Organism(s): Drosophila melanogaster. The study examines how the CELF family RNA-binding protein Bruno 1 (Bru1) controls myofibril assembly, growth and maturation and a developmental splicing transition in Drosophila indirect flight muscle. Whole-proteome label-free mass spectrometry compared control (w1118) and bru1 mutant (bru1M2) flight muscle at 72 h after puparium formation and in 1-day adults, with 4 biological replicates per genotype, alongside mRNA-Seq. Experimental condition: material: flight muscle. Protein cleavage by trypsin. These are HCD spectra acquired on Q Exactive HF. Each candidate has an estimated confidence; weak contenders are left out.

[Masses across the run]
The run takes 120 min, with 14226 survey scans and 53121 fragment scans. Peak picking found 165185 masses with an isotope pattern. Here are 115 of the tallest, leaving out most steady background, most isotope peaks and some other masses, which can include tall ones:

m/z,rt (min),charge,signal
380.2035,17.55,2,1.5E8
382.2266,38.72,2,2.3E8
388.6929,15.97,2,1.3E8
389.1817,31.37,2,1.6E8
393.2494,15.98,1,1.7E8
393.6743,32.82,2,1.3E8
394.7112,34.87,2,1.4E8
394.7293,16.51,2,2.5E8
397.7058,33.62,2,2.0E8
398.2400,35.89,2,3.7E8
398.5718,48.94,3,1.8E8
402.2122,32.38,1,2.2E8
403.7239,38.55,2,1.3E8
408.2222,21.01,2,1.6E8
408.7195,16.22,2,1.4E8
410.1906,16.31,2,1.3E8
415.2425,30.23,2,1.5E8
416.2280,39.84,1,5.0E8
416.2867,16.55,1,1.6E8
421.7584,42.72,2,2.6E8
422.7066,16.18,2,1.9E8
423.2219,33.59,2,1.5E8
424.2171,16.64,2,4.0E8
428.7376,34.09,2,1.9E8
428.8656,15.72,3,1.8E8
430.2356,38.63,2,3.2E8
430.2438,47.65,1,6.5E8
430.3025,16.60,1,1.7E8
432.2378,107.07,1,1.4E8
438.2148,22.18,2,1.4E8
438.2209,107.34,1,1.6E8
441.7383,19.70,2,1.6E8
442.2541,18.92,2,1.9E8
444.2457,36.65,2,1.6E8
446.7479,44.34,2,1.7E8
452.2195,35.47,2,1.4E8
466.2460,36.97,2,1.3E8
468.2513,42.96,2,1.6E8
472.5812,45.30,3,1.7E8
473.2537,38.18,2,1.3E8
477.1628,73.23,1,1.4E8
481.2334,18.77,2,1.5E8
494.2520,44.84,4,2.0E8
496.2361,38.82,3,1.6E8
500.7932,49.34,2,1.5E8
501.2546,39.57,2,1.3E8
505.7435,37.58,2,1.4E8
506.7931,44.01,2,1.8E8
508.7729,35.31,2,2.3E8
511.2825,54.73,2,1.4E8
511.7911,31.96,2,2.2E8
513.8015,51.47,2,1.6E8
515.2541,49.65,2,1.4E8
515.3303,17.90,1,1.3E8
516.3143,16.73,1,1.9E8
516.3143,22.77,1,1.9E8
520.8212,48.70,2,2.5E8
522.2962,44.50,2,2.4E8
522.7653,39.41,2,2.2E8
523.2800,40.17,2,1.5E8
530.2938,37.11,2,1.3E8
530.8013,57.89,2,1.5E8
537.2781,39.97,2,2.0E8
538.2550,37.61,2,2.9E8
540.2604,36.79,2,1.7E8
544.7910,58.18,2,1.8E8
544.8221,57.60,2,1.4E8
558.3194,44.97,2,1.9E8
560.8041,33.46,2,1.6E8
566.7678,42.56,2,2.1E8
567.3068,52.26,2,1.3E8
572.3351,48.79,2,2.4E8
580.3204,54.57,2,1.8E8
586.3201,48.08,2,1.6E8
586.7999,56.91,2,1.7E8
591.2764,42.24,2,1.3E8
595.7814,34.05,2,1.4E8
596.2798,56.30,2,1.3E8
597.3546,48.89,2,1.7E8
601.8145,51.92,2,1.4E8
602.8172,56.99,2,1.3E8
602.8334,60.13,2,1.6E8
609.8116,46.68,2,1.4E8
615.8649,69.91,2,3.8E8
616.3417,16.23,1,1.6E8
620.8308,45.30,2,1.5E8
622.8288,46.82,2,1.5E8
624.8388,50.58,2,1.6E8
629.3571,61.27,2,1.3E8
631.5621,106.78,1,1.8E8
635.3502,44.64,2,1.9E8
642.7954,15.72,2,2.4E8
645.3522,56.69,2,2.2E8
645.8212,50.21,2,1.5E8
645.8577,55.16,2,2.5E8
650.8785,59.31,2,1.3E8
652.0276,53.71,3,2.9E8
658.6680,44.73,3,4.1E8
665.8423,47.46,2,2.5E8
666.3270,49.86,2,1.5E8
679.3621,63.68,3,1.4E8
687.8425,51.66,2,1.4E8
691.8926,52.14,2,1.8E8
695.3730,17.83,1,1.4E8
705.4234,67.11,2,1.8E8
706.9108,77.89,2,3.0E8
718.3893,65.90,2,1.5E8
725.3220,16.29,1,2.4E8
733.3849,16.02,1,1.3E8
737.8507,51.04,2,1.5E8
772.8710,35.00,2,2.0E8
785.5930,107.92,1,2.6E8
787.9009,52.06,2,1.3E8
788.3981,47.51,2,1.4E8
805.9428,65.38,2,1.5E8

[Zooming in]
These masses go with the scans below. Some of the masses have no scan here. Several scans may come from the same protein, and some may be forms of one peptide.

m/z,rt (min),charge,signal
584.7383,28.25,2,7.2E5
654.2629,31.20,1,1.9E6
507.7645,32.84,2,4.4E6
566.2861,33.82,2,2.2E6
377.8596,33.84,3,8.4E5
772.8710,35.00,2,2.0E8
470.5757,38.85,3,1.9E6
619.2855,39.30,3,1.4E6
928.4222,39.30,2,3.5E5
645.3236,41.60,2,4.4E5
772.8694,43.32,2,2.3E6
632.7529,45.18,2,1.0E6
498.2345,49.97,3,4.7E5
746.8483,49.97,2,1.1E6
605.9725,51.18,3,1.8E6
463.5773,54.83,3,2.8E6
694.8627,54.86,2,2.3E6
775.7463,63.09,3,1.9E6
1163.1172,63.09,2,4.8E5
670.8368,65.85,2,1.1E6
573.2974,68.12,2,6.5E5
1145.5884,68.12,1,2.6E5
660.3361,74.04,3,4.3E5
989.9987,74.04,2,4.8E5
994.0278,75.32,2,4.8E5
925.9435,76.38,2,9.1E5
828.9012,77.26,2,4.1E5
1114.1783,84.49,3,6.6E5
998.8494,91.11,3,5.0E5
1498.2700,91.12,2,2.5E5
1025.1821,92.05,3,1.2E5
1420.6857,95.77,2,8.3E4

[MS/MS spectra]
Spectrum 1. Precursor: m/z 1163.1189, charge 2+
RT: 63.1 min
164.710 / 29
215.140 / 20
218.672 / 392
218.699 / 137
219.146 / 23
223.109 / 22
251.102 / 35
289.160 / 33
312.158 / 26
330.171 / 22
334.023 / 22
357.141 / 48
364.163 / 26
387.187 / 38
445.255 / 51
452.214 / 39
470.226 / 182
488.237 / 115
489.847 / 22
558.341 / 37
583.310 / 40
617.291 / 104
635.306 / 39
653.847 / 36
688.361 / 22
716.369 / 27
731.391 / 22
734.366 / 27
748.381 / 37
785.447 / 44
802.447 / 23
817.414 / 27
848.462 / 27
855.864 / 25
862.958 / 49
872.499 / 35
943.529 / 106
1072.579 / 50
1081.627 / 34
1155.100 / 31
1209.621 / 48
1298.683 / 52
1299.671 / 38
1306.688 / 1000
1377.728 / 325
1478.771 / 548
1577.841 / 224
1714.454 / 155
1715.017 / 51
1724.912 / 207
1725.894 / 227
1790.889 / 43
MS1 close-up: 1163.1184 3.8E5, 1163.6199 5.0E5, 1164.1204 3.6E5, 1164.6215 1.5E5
Best candidate: ISADTIFVTAPHEASGGIIGVNR
Estimated confidence: 99%
Protein: Clathrin heavy chain (Chc, P29742)
Annotation: y2 (289.160), y4 (445.255), y5 (558.341), y8 (785.447), y9 (872.499), y10 (943.529), y11 (1072.579), y12 (1209.621), y13 (1306.688), y13 2+ (653.847), y14 (1377.728), y15 (1478.771), y16 (1577.841), y17 (1724.912), y17 2+ (862.958), b4 (387.187), b5 (488.237), b7 (748.381), b5-H2O (470.226), b6-H2O (583.310), int TI (215.140), int PHE (364.163)

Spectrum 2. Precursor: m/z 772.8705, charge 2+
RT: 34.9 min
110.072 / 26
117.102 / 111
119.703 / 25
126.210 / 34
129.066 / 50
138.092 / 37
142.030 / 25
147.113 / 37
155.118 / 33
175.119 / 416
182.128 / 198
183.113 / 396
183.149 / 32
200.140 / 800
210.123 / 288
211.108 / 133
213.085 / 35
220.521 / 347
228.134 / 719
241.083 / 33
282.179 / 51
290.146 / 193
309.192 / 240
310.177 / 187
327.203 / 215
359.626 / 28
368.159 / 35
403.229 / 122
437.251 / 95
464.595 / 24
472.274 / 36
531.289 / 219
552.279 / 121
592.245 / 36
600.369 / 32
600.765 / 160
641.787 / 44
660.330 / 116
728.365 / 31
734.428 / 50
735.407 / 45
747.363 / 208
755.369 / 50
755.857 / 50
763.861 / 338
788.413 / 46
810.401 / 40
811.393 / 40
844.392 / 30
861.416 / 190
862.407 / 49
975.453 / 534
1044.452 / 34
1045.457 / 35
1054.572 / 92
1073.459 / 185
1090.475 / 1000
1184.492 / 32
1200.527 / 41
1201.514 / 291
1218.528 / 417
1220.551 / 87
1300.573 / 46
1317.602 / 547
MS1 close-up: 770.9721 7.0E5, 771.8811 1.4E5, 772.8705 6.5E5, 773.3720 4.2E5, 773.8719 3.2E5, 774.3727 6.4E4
Best candidate: QVVQDNNSEQIDR
Estimated confidence: 75%
Annotation: y1 (175.119), y2 (290.146), y3 (403.229), y4 (531.289), y5 (660.330), y6 (747.363), y8 (975.453), y9 (1090.475), y10 (1218.528), y11 (1317.602), b2 (228.134), b3 (327.203), y9-NH3 (1073.459), y10-H2O (1200.527), y10-NH3 (1201.514), y10-H2O 2+ (600.765), y11-NH3 (1300.573), b2-H2O (210.123), b2-NH3 (211.108), b3-H2O (309.192), b3-NH3 (310.177), b4-H2O (437.251), b5-H2O (552.279), a2 (200.140), prec-H2O 2+ (763.861)

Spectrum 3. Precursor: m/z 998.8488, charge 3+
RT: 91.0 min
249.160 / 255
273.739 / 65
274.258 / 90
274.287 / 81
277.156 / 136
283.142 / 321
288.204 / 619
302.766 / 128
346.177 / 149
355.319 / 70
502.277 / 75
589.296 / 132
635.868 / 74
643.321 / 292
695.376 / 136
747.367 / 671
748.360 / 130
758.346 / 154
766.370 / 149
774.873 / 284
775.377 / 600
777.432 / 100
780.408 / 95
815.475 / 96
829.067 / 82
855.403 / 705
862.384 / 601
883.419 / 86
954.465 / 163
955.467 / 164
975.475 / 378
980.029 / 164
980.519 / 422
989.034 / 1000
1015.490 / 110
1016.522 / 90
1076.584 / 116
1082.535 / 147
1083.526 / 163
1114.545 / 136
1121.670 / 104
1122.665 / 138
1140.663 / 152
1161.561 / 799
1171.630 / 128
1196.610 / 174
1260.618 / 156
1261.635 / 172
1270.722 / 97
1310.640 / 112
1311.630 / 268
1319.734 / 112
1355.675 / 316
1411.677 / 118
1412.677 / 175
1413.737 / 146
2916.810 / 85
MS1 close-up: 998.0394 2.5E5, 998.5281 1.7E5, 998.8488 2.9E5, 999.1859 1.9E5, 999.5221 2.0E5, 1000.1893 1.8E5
Best candidate: YLSLPLQENIVQATYVWIDGTGEDLR via the M+1 peak
Estimated confidence: 90%
Protein: Glutamine synthetase 2 cytoplasmic (Gs2, P20478)
Annotation: y2 (288.204), y5 (589.296), y7 (747.367), y8 (862.384), y9 (975.475), y10 (1161.561), y11 (1260.618), b2 (277.156), b7 (815.475), b10 (1171.630), b11 (1270.722), y18-H2O 2+ (1016.522), b3-H2O (346.177), a2 (249.160), int PLQENI (695.376)

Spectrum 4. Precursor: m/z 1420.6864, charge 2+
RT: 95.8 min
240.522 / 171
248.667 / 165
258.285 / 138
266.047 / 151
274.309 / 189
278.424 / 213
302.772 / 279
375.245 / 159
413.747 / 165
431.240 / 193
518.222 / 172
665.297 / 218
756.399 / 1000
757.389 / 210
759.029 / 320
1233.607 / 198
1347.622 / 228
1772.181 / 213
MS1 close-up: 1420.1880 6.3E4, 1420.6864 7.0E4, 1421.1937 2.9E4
Best candidate: SYDGLFYFLSSIVNFSQDPEVHFK via the M+1 peak
Estimated confidence: 60%
Protein: Clathrin heavy chain (Chc, P29742), if the peptide is right
Annotation: y3 (431.240), y6 (756.399), y10 (1233.607), y11 (1347.622), b5-H2O (518.222), b6-H2O (665.297)

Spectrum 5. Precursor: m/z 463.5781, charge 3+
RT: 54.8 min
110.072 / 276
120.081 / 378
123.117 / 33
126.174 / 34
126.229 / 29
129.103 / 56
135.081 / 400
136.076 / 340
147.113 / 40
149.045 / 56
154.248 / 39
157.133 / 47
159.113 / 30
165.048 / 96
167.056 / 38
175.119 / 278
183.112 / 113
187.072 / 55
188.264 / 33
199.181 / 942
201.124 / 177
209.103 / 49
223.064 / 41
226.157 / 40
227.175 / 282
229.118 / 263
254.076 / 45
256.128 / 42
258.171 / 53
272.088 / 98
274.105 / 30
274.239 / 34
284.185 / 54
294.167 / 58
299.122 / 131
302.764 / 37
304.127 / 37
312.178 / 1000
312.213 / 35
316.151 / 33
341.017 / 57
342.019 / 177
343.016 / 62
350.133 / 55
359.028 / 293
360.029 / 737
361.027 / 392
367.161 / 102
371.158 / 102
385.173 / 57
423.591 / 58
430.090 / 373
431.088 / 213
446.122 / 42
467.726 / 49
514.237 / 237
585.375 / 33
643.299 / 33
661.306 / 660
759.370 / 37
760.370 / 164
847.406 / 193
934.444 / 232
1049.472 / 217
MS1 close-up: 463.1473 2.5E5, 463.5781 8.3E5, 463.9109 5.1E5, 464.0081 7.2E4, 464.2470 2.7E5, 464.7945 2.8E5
Best candidate: IILDSSVFSDHR
Estimated confidence: 99%
Protein: Clathrin heavy chain (Chc, P29742)
Annotation: y1 (175.119), y2 (312.178), y4 (514.237), y5 (661.306), y6 (760.370), y7 (847.406), y8 (934.444), y8 2+ (467.726), y9 (1049.472), b2 (227.175), y2-H2O (294.167), y5-H2O (643.299), a2 (199.181), int LD-CO (201.124), int LD (229.118), int LDS (316.151), int FSD (350.133), immonium H (110.072), immonium F (120.081)

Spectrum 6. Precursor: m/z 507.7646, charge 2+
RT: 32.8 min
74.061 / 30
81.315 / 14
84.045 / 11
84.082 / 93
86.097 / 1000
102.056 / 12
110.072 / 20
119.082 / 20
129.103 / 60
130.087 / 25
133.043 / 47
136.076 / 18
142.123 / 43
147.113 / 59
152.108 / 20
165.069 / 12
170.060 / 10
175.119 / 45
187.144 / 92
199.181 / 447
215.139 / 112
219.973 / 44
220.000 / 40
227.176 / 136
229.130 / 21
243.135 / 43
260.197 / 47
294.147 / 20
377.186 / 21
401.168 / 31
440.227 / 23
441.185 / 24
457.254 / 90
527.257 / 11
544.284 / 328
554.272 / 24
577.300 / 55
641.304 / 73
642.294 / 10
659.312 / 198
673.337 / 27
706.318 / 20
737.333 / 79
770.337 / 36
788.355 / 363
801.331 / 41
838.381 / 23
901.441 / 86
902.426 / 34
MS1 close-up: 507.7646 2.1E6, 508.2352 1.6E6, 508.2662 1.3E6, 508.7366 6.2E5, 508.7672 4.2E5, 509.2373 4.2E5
Best candidate: ILEDSPNAR
Estimated confidence: 99%
Protein: Glutamine synthetase 2 cytoplasmic (Gs2, P20478)
Annotation: y1 (175.119), y4 (457.254), y4 2+ (229.130), y5 (544.284), y6 (659.312), y7 (788.355), y8 (901.441), b2 (227.176), y4-NH3 (440.227), y5-NH3 (527.257), y6-H2O (641.304), y7-H2O (770.337), a2 (199.181), int LE-CO (215.139), int LE (243.135), immonium E-H2O (84.045), immonium L/I (86.097), immonium E (102.056)

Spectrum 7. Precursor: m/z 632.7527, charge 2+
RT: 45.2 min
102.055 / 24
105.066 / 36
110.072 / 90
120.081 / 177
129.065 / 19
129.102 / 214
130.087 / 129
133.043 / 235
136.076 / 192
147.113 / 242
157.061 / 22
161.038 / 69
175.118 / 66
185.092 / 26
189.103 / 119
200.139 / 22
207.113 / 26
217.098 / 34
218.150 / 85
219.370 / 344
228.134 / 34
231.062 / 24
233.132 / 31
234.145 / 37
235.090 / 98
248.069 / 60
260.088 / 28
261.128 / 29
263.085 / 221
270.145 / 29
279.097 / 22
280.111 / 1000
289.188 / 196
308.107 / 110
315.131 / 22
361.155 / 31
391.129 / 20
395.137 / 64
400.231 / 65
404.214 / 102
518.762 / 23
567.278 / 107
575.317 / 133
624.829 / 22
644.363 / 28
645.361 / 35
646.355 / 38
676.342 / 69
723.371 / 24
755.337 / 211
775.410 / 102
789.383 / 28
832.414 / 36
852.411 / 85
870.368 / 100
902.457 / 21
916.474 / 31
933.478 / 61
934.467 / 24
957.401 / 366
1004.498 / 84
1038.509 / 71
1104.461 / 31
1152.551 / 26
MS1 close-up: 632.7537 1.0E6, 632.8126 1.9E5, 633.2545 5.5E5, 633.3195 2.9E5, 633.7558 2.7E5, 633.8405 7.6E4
Best candidate: C(cam)FSDGMYDAAK
Estimated confidence: 99%
Protein: Clathrin heavy chain (Chc, P29742)
Annotation: y1 (147.113), y2 (218.150), y3 (289.188), y4 (404.214), y5 (567.278), y7 (755.337), y8 (870.368), y9 (957.401), y10 (1104.461), b2 (308.107), b3 (395.137), y1-H2O (129.102), y1-NH3 (130.087), y2-H2O (200.139), a1 (133.043), a2 (280.111), int SDG (260.088), int YD (279.097), int SDGM (391.129), immonium F (120.081), immonium Y (136.076)

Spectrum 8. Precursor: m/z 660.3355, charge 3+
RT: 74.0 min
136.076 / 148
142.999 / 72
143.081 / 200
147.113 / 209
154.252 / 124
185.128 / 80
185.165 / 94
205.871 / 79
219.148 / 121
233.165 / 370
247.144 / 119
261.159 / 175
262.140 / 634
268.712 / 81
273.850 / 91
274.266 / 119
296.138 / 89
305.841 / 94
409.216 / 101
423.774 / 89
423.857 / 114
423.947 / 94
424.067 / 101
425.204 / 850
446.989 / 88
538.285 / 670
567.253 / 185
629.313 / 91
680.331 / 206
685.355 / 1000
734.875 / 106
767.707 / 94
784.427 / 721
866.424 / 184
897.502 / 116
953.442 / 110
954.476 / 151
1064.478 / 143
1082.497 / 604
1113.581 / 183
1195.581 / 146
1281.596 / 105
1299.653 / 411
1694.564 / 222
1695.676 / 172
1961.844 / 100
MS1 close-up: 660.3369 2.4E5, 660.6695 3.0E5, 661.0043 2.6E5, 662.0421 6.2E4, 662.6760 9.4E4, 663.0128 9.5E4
Best candidate: AAESAHLWSELVFLYDK
Estimated confidence: 99%
Protein: Clathrin heavy chain (Chc, P29742)
Annotation: y1 (147.113), y2 (262.140), y3 (425.204), y4 (538.285), y5 (685.355), y6 (784.427), y7 (897.502), y9 (1113.581), y10 (1299.653), y16 2+ (954.476), b2 (143.081), b6 (567.253), b7 (680.331), b8 (866.424), b9 (953.442), b10 (1082.497), b11 (1195.581), b10-H2O (1064.478), int VF-CO (219.148), int FL-CO (233.165), int VF (247.144), int FL (261.159), int SAH (296.138), int SAHL (409.216), immonium Y (136.076)

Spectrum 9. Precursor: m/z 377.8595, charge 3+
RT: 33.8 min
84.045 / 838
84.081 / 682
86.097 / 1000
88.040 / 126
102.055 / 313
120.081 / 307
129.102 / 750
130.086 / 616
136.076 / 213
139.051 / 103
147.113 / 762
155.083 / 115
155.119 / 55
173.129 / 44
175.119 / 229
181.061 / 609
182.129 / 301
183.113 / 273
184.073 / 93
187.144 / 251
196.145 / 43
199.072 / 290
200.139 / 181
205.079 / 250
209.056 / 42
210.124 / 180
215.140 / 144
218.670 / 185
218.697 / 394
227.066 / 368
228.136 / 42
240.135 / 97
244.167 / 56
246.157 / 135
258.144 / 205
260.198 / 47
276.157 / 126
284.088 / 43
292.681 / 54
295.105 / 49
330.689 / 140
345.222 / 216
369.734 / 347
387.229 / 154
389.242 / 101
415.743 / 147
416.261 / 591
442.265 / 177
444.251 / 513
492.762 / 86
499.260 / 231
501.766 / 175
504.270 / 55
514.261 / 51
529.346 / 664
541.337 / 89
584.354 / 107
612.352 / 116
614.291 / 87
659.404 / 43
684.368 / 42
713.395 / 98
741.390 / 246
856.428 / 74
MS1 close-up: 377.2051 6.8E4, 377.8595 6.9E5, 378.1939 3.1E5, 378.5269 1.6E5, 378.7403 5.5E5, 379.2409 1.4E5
Best candidate: EDGGIRDIEK
Estimated confidence: 99%
Protein: Glutamine synthetase 2 cytoplasmic (Gs2, P20478)
Annotation: y1 (147.113), y2 (276.157), y3 (389.242), y4 (504.270), y5 2+ (330.689), y6 2+ (387.229), y7 2+ (415.743), y8 2+ (444.251), y9 2+ (501.766), b8 (856.428), y1-H2O (129.102), y1-NH3 (130.086), y2-H2O (258.144), y9-H2O 2+ (492.762), b2-H2O (227.066), b3-H2O (284.088), a1 (102.055), int GGI (228.136), int RDIE (514.261), immonium E-H2O (84.045), immonium K-NH3 (84.081), immonium L/I (86.097), immonium D (88.040)

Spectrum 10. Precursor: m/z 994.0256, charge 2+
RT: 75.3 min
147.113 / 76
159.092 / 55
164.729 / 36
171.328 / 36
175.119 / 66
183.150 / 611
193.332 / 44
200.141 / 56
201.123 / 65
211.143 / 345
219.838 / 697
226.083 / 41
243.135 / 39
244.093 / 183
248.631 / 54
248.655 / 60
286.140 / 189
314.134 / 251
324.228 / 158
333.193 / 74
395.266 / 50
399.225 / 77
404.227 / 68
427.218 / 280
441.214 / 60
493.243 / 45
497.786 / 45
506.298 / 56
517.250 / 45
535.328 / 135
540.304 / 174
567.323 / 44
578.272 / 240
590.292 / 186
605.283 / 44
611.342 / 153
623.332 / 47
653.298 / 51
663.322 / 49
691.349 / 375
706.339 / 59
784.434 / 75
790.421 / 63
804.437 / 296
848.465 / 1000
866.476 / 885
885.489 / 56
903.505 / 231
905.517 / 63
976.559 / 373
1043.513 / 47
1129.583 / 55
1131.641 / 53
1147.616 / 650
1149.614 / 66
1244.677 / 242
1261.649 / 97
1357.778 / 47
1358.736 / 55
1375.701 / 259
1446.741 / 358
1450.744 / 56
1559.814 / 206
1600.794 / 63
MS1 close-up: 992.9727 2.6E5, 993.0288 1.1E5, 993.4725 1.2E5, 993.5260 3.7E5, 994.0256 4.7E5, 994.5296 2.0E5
Best candidate: TDPILANNPFVLTGEAWK via the M+1 peak
Estimated confidence: 99%
Protein: Probable cytochrome P450 28d1 (Cyp28d1, Q9VMT5)
Annotation: y1 (147.113), y2 (333.193), y3 (404.227), y5 (590.292), y6 (691.349), y7 (804.437), y8 (903.505), y10 (1147.616), y11 (1261.649), y12 (1375.701), y13 (1446.741), y14 (1559.814), y16 2+ (885.489), b3 (314.134), b4 (427.218), b5 (540.304), b6 (611.342), y10-H2O (1129.583), a3 (286.140), a4 (399.225), int PIL (324.228), int PILA (395.266), immonium W (159.092)

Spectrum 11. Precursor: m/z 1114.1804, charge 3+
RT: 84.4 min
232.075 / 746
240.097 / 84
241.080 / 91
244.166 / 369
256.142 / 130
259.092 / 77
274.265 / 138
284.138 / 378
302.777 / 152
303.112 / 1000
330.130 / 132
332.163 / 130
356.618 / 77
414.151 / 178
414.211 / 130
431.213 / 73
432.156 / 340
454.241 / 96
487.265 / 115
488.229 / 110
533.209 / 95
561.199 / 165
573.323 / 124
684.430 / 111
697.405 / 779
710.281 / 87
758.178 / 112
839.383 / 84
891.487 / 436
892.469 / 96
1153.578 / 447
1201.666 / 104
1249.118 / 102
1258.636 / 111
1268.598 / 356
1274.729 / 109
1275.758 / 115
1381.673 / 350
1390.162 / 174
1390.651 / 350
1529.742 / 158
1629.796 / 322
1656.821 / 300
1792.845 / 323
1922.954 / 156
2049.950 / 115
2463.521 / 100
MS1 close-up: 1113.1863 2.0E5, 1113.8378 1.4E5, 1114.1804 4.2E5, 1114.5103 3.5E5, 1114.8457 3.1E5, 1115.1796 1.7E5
Best candidate: C(cam)AAEEPWFGIEQEYTFLDFDGHPLGWPK via the M+1 peak
Estimated confidence: 99%
Protein: Glutamine synthetase 2 cytoplasmic (Gs2, P20478)
Annotation: y2 (244.166), y4 (487.265), y6 (697.405), y8 (891.487), y10 (1153.578), y11 (1268.598), y12 (1381.673), y14 (1629.796), y15 (1792.845), y17 (2049.950), y23 2+ (1390.162), b2 (232.075), b3 (303.112), b4 (432.156), b5 (561.199), b4-H2O (414.151), int EE-H2O (241.080), int PW-CO (256.142), int EE (259.092), int PW (284.138), int AEE (330.130), int PWFG (488.229)

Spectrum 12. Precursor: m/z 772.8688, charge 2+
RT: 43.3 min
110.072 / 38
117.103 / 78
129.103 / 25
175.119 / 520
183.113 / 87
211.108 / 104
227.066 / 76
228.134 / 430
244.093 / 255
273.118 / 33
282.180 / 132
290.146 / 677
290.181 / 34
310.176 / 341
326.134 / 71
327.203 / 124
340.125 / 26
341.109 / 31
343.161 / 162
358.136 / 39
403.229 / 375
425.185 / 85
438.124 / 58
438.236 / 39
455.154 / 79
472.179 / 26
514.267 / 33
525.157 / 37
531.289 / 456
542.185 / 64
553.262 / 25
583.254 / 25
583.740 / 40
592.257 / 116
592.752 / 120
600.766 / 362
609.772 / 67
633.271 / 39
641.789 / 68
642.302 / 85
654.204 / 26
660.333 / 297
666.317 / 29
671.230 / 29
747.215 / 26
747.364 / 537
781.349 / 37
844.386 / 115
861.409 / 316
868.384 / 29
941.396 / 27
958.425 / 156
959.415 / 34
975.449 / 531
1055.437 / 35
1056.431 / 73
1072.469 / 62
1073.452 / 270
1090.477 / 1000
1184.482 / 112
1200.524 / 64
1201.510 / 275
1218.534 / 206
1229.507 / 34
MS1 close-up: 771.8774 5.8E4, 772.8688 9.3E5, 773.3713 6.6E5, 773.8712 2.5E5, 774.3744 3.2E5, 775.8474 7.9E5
Best candidate: QVVQDNNSEQIDR
Estimated confidence: 75%
Annotation: y1 (175.119), y2 (290.146), y3 (403.229), y4 (531.289), y5 (660.333), y6 (747.364), y7 (861.409), y8 (975.449), y9 (1090.477), y10 (1218.534), y10 2+ (609.772), b2 (228.134), b3 (327.203), y2-NH3 (273.118), y4-NH3 (514.267), y7-NH3 (844.386), y8-NH3 (958.425), y9-H2O (1072.469), y9-NH3 (1073.452), y10-H2O (1200.524), y10-NH3 (1201.510), y10-H2O 2+ (600.766), b2-NH3 (211.108), b3-NH3 (310.176), b4-NH3 (438.236), b5-NH3 (553.262), b6-H2O (666.317), b7-NH3 (781.349), b8-NH3 (868.384), int QD (244.093), int VQD (343.161), int QDN (358.136), int QDNN (472.179)

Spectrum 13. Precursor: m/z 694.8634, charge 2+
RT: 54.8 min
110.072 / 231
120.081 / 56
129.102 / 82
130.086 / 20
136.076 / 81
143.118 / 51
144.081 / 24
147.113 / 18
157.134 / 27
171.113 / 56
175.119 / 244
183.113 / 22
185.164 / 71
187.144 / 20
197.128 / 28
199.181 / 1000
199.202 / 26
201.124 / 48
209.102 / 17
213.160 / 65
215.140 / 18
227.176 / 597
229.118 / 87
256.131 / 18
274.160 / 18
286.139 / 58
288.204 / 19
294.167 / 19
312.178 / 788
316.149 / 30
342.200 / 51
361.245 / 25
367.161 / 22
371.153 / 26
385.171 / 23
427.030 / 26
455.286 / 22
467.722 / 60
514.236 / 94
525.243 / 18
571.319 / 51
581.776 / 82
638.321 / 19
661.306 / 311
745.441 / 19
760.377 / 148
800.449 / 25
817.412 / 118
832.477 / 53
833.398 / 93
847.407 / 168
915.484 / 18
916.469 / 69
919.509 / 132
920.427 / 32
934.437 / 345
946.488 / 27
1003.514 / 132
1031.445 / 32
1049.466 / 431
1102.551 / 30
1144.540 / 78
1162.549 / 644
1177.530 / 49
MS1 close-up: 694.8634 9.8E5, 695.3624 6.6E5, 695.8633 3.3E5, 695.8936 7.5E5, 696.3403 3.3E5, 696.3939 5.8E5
Same neutral mass as scan 5, in a different charge state and at about the same time. Shared peaks include scan 5's y2, y4, y5, y6, y7, y8, y8 2+ and y9.
Best candidate: IILDSSVFSDHR
Estimated confidence: 99%
Protein: Clathrin heavy chain (Chc, P29742)
Annotation: y1 (175.119), y2 (312.178), y4 (514.236), y5 (661.306), y6 (760.377), y7 (847.407), y8 (934.437), y8 2+ (467.722), y9 (1049.466), y10 (1162.549), y10 2+ (581.776), y11 2+ (638.321), b2 (227.176), b4 (455.286), y2-H2O (294.167), y10-H2O (1144.540), a2 (199.181), int LD-CO (201.124), int LD (229.118), int LDS (316.149), int ILD (342.200), immonium H (110.072), immonium F (120.081)

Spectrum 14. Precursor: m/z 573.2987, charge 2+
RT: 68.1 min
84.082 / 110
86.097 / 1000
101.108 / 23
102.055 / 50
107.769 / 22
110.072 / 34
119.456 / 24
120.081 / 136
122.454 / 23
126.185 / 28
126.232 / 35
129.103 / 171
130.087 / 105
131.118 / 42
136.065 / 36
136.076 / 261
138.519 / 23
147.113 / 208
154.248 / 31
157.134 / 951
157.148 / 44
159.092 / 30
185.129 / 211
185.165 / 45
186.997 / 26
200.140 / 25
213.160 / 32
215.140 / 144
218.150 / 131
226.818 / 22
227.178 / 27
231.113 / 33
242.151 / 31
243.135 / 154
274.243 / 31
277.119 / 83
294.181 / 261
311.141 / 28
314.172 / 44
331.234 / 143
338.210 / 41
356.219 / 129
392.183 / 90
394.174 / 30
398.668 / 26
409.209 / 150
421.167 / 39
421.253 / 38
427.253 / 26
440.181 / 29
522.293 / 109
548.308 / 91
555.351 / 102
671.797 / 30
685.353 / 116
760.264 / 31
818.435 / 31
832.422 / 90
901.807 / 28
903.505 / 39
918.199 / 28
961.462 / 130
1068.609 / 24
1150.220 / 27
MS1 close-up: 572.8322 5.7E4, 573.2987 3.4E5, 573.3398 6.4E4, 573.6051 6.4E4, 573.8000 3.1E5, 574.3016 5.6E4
Best candidate: AIEFYLDFK
Estimated confidence: 99%
Protein: Clathrin heavy chain (Chc, P29742)
Annotation: y1 (147.113), y2 (294.181), y3 (409.209), y4 (522.293), y5 (685.353), y6 (832.422), y7 (961.462), b2 (185.129), b3 (314.172), y1-H2O (129.103), y1-NH3 (130.087), y3-NH3 (392.183), a2 (157.134), int IE-CO (215.140), int IE (243.135), int EF (277.119), int FY (311.141), int EFY (440.181), immonium K-NH3 (84.082), immonium L/I (86.097), immonium K (101.108), immonium E (102.055), immonium F (120.081), immonium Y (136.076)

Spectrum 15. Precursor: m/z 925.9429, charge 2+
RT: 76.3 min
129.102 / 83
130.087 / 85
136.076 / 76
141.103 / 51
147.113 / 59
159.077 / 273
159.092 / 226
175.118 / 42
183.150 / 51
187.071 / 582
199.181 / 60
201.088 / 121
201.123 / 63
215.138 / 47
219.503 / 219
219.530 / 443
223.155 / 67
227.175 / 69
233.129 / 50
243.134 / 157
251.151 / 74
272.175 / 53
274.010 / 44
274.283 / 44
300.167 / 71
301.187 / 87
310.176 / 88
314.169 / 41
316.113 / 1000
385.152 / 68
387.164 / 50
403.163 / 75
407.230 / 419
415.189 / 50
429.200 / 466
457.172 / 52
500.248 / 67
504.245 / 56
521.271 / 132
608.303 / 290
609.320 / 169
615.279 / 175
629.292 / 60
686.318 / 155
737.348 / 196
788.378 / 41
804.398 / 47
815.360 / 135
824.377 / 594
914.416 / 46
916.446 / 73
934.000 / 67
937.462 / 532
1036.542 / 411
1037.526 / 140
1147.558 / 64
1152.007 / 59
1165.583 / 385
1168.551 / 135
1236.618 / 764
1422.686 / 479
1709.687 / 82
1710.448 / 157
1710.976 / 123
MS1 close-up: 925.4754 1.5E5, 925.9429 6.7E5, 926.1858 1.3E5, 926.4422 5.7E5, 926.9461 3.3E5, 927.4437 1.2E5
Best candidate: DAELWAEVLSESNPYK
Estimated confidence: 99%
Protein: Clathrin heavy chain (Chc, P29742)
Annotation: y1 (147.113), y2 (310.176), y3 (407.230), y4 (521.271), y5 (608.303), y6 (737.348), y7 (824.377), y8 (937.462), y9 (1036.542), y10 (1165.583), y11 (1236.618), y12 (1422.686), b2 (187.071), b3 (316.113), b4 (429.200), b5 (615.279), b6 (686.318), b7 (815.360), b8 (914.416), y1-H2O (129.102), y1-NH3 (130.087), y4-NH3 (504.245), y10-H2O (1147.558), a2 (159.077), int AE (201.088), int LS (201.123), int EL-CO (215.138), int EL (243.134), int AEL (314.169), int WAE (387.164), int AELW (500.248), immonium Y (136.076), immonium W (159.092)

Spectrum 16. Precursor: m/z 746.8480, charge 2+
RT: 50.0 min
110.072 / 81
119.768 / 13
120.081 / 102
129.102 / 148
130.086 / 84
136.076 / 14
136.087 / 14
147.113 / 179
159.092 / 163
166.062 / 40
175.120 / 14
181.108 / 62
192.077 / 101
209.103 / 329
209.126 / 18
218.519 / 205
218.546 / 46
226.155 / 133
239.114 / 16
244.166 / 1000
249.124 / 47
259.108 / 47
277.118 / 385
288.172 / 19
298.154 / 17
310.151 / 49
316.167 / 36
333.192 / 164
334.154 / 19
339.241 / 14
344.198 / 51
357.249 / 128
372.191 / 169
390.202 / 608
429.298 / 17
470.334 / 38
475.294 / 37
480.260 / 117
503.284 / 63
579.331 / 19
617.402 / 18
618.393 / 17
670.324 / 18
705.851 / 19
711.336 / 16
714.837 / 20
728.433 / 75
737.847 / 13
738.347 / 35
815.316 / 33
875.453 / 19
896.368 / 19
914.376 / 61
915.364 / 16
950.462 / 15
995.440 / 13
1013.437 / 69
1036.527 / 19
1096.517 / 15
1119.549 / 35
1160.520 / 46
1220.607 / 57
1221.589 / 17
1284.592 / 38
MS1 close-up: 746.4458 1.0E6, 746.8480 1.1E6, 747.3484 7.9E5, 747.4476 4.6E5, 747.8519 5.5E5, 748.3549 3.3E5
Best candidate: AHTM(ox)NEDVVFWK
Estimated confidence: 99%
Protein: Clathrin heavy chain (Chc, P29742)
Annotation: y1 (147.113), y2 (333.192), y3 (480.260), y4 (579.331), y10 (1284.592), y11 2+ (711.336), b2 (209.103), b3 (310.151), b8 (914.376), b9 (1013.437), b10 (1160.520), y1-H2O (129.102), y1-NH3 (130.086), y2-NH3 (316.167), y9-CH4SO (1119.549), b8-H2O (896.368), b9-H2O (995.440), a2 (181.108), prec-H2O 2+ (737.847), immonium H (110.072), immonium F (120.081), immonium W (159.092)

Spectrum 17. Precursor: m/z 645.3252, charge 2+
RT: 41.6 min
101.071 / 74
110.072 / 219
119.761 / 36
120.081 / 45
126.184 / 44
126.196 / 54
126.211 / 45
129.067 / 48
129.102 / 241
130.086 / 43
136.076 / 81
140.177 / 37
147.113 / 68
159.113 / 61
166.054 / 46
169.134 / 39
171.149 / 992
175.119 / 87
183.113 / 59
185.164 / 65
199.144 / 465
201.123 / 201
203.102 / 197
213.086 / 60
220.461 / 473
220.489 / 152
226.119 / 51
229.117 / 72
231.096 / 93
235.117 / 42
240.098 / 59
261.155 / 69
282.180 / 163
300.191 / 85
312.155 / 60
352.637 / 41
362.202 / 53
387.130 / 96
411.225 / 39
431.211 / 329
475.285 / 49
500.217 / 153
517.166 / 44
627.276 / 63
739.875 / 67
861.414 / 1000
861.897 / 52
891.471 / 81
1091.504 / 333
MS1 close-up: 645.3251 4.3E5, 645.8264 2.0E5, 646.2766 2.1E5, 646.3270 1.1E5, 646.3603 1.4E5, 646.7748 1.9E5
Best candidate: VVTEPC(cam)ELTNK
Estimated confidence: 99%
Protein: Probable cytochrome P450 28d1 (Cyp28d1, Q9VMT5)
Annotation: y1 (147.113), y2 (261.155), y3 (362.202), y4 (475.285), y7 (861.414), y7 2+ (431.211), y9 (1091.504), b2 (199.144), b3 (300.191), y1-H2O (129.102), y1-NH3 (130.086), b3-H2O (282.180), b4-H2O (411.225), a2 (171.149), int VT-H2O (183.113), int VT (201.123), int TE-CO (203.102), int TE-H2O (213.086), int TE (231.096), int EPC(cam) (387.130), int PC(cam)EL (500.217)

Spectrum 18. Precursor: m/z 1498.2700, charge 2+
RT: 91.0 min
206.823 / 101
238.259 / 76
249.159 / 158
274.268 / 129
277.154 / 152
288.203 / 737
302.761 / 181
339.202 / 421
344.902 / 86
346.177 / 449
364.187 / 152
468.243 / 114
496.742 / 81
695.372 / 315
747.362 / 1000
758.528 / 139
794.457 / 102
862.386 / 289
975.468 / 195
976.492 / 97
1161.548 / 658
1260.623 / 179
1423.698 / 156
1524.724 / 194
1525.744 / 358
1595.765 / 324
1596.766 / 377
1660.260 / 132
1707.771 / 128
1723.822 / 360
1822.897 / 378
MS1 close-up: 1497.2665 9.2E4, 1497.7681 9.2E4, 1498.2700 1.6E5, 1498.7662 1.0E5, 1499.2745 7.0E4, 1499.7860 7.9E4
Best candidate: YLSLPLQENIVQATYVWIDGTGEDLR via the M+2 peak
Estimated confidence: 95%
Protein: Glutamine synthetase 2 cytoplasmic (Gs2, P20478)
Annotation: y2 (288.203), y7 (747.362), y8 (862.386), y9 (975.468), y10 (1161.548), y11 (1260.623), y12 (1423.698), y13 (1524.724), y14 (1595.765), y15 (1723.822), y16 (1822.897), b2 (277.154), b3 (364.187), b3-H2O (346.177), a2 (249.159), int PLQ (339.202), int PLQE (468.243), int PLQENI (695.372), y14 isotope (1596.766)

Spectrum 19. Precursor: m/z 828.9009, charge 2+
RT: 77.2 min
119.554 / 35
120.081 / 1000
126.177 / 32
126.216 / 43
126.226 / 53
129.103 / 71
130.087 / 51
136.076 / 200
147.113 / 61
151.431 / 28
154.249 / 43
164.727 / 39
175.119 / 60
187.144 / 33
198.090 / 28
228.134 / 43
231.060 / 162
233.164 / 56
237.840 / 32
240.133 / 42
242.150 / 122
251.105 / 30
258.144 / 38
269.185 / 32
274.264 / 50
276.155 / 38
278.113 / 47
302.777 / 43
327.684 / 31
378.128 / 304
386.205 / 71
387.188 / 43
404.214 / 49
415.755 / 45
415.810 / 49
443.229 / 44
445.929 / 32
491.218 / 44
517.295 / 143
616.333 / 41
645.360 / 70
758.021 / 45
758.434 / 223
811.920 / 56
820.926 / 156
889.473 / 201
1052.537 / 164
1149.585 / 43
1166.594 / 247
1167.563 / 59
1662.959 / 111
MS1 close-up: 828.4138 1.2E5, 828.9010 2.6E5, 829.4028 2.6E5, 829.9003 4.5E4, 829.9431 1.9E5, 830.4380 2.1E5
Best candidate: DDFLNYMLQLQEK
Estimated confidence: 99%
Protein: Probable cytochrome P450 28d1 (Cyp28d1, Q9VMT5) (or a close relative)
Annotation: y1 (147.113), y2 (276.155), y3 (404.214), y4 (517.295), y5 (645.360), y6 (758.434), y7 (889.473), y8 (1052.537), y9 (1166.594), b2 (231.060), b3 (378.128), b4 (491.218), y1-H2O (129.103), y1-NH3 (130.087), y2-H2O (258.144), y3-H2O (386.205), y3-NH3 (387.188), int LN (228.134), int LQ (242.150), int NY (278.113), immonium F (120.081), immonium Y (136.076)

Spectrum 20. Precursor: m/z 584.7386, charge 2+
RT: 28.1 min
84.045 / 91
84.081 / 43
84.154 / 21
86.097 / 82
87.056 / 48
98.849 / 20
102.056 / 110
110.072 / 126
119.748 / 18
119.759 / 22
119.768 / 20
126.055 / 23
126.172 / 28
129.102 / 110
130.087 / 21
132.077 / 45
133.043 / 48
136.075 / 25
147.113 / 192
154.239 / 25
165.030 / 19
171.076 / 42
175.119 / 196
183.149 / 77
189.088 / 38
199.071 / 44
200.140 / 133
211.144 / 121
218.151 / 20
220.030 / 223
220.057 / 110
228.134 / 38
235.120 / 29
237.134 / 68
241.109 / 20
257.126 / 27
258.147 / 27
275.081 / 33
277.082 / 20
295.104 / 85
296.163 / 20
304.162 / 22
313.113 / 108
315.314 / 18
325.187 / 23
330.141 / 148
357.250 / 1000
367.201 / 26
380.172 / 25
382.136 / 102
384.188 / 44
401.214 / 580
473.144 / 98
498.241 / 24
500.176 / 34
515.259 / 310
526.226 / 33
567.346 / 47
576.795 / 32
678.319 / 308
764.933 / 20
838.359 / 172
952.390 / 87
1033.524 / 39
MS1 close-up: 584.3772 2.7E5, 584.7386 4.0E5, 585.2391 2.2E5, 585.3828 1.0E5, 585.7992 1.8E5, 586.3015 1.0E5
Best candidate: ESNC(cam)YNPER
Estimated confidence: 99%
Protein: Clathrin heavy chain (Chc, P29742)
Annotation: y1 (175.119), y2 (304.162), y3 (401.214), y4 (515.259), y5 (678.319), y6 (838.359), y7 (952.390), y3-NH3 (384.188), b2-H2O (199.071), b3-H2O (313.113), b4-H2O (473.144), a1 (102.056), a2 (189.088), immonium E-H2O (84.045), immonium N (87.056), immonium C(cam) (133.043), immonium Y (136.075)

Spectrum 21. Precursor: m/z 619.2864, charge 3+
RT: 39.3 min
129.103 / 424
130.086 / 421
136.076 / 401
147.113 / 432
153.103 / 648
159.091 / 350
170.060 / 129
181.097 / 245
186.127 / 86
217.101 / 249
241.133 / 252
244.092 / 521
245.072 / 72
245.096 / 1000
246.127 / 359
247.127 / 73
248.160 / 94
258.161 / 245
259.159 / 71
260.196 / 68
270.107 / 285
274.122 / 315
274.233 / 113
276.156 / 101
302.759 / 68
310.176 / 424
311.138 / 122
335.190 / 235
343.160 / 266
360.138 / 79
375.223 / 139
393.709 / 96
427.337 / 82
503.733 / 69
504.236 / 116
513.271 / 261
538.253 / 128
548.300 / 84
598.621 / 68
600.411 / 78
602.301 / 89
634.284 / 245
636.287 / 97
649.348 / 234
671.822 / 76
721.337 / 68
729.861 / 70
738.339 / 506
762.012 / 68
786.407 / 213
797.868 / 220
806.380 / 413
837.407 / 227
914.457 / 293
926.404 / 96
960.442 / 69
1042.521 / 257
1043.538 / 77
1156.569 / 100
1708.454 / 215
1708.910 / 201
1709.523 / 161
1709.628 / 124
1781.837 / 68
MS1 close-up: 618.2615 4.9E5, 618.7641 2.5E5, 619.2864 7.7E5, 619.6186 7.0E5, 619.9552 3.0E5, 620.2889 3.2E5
Best candidate: PM(ox)PGDWNGAGAHTNVSTK
Estimated confidence: 98%
Protein: Glutamine synthetase 2 cytoplasmic (Gs2, P20478)
Annotation: y1 (147.113), y2 (248.160), y3 (335.190), y5 (548.300), y6 (649.348), y7 (786.407), y7 2+ (393.709), y9 (914.457), y11 (1042.521), y12 (1156.569), y13 2+ (671.822), y16 2+ (806.380), b2 (245.096), y1-H2O (129.103), y1-NH3 (130.086), y16-NH3 2+ (797.868), b2-CH4SO (181.097), a2 (217.101), int PGD (270.107), immonium W (159.091)

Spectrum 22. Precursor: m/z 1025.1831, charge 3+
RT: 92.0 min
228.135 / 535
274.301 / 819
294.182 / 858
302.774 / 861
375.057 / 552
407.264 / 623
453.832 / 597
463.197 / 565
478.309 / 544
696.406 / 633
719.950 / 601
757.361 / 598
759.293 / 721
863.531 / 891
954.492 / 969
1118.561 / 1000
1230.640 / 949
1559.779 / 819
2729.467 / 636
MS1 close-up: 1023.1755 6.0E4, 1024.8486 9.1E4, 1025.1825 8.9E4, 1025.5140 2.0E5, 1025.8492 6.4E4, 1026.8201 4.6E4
Best candidate: LENYDAPDIANIAISNQLYEEAFAIFK via the M+1 peak
Estimated confidence: 85%
Protein: Clathrin heavy chain (Chc, P29742)
Annotation: y2 (294.182), y3 (407.264), y6 (696.406), y8 (954.492), y10 (1230.640), y13 (1559.779)

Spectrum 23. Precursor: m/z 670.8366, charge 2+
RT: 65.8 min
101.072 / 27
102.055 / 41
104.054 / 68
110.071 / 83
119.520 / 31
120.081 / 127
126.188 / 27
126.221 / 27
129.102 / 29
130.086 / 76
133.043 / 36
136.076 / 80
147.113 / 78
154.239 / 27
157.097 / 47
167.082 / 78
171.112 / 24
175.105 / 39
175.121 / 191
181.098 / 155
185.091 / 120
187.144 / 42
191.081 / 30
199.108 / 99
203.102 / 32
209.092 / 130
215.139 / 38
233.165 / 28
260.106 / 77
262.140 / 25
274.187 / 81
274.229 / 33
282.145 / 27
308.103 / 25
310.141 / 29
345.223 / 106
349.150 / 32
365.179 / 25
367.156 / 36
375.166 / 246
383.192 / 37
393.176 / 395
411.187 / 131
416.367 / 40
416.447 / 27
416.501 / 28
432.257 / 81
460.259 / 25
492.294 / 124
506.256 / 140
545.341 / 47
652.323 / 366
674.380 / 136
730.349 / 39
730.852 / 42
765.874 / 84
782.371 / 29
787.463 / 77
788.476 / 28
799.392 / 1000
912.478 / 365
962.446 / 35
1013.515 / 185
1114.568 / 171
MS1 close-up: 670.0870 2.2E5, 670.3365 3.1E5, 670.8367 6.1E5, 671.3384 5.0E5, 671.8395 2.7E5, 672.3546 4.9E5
Best candidate: EPTTLFC(cam)FAVR
Estimated confidence: 99%
Protein: Clathrin heavy chain (Chc, P29742)
Annotation: y1 (175.121), y2 (274.187), y3 (345.223), y4 (492.294), y5 (652.323), y6 (799.392), y7 (912.478), y8 (1013.515), y9 (1114.568), y6-NH3 (782.371), b2-H2O (209.092), b3-H2O (310.141), b4-H2O (411.187), a1 (102.055), a2 (199.108), int AV (171.112), int TT-H2O (185.091), int TL-CO (187.144), int TT (203.102), int TL (215.139), immonium F (120.081), immonium C(cam) (133.043)

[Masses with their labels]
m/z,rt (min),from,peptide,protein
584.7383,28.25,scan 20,ESNC(cam)YNPER,Chc
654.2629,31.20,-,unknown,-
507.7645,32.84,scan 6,ILEDSPNAR,Gs2
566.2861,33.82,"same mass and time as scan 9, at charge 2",EDGGIRDIEK,Gs2
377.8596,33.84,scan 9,EDGGIRDIEK,Gs2
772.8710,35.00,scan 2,QVVQDNNSEQIDR (uncertain),-
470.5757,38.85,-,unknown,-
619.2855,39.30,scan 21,PM(ox)PGDWNGAGAHTNVSTK,Gs2
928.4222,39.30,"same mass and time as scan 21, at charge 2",PM(ox)PGDWNGAGAHTNVSTK,Gs2
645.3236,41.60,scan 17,VVTEPC(cam)ELTNK,Cyp28d1
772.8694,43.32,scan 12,QVVQDNNSEQIDR (uncertain),-
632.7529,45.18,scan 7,C(cam)FSDGMYDAAK,Chc
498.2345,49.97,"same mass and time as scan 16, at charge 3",AHTM(ox)NEDVVFWK,Chc
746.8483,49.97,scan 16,AHTM(ox)NEDVVFWK,Chc
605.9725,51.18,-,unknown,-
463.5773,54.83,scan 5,IILDSSVFSDHR,Chc
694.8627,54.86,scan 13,IILDSSVFSDHR,Chc
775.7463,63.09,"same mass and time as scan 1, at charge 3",ISADTIFVTAPHEASGGIIGVNR,Chc
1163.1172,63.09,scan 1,ISADTIFVTAPHEASGGIIGVNR,Chc
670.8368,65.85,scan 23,EPTTLFC(cam)FAVR,Chc
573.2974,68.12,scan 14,AIEFYLDFK,Chc
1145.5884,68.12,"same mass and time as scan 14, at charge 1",AIEFYLDFK,Chc
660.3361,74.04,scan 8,AAESAHLWSELVFLYDK,Chc
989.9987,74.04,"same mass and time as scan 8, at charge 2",AAESAHLWSELVFLYDK,Chc
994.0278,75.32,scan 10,TDPILANNPFVLTGEAWK via the M+1 peak,Cyp28d1
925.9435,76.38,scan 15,DAELWAEVLSESNPYK,Chc
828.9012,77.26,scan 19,DDFLNYMLQLQEK,Cyp28d1 (or a close relative)
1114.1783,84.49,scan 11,C(cam)AAEEPWFGIEQEYTFLDFDGHPLGWPK via the M+1 peak,Gs2
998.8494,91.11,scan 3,YLSLPLQENIVQATYVWIDGTGEDLR via the M+1 peak,Gs2
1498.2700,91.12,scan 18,YLSLPLQENIVQATYVWIDGTGEDLR via the M+2 peak,Gs2
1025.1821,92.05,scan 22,LENYDAPDIANIAISNQLYEEAFAIFK via the M+1 peak,Chc
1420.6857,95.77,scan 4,SYDGLFYFLSSIVNFSQDPEVHFK via the M+1 peak (uncertain),"Chc, if the peptide is right"

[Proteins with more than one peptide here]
- Scans 1, 5, 7, 8, 13, 14, 15, 16, 20, 22 and 23: 10 peptides of Clathrin heavy chain (Chc, P29742). These scans cover residues 101-112, 211-221, 298-320, 751-759, 953-968, 1012-1023, 1048-1074, 1206-1216, 1352-1368 and 1408-1416 of its 1678 residues. Scan 4 may belong here too.
- Scans 3, 6, 9, 11, 18 and 21: 5 peptides of Glutamine synthetase 2 cytoplasmic (Gs2, P20478). These scans cover residues 5-13, 22-47, 130-157, 248-265 and 269-278 of its 369 residues.
- Scans 10, 17 and 19: 3 peptides of Probable cytochrome P450 28d1 (Cyp28d1, Q9VMT5). These scans cover residues 116-133, 276-288 and 372-382 of its 502 residues. 1 of the peptides could also come from a close relative.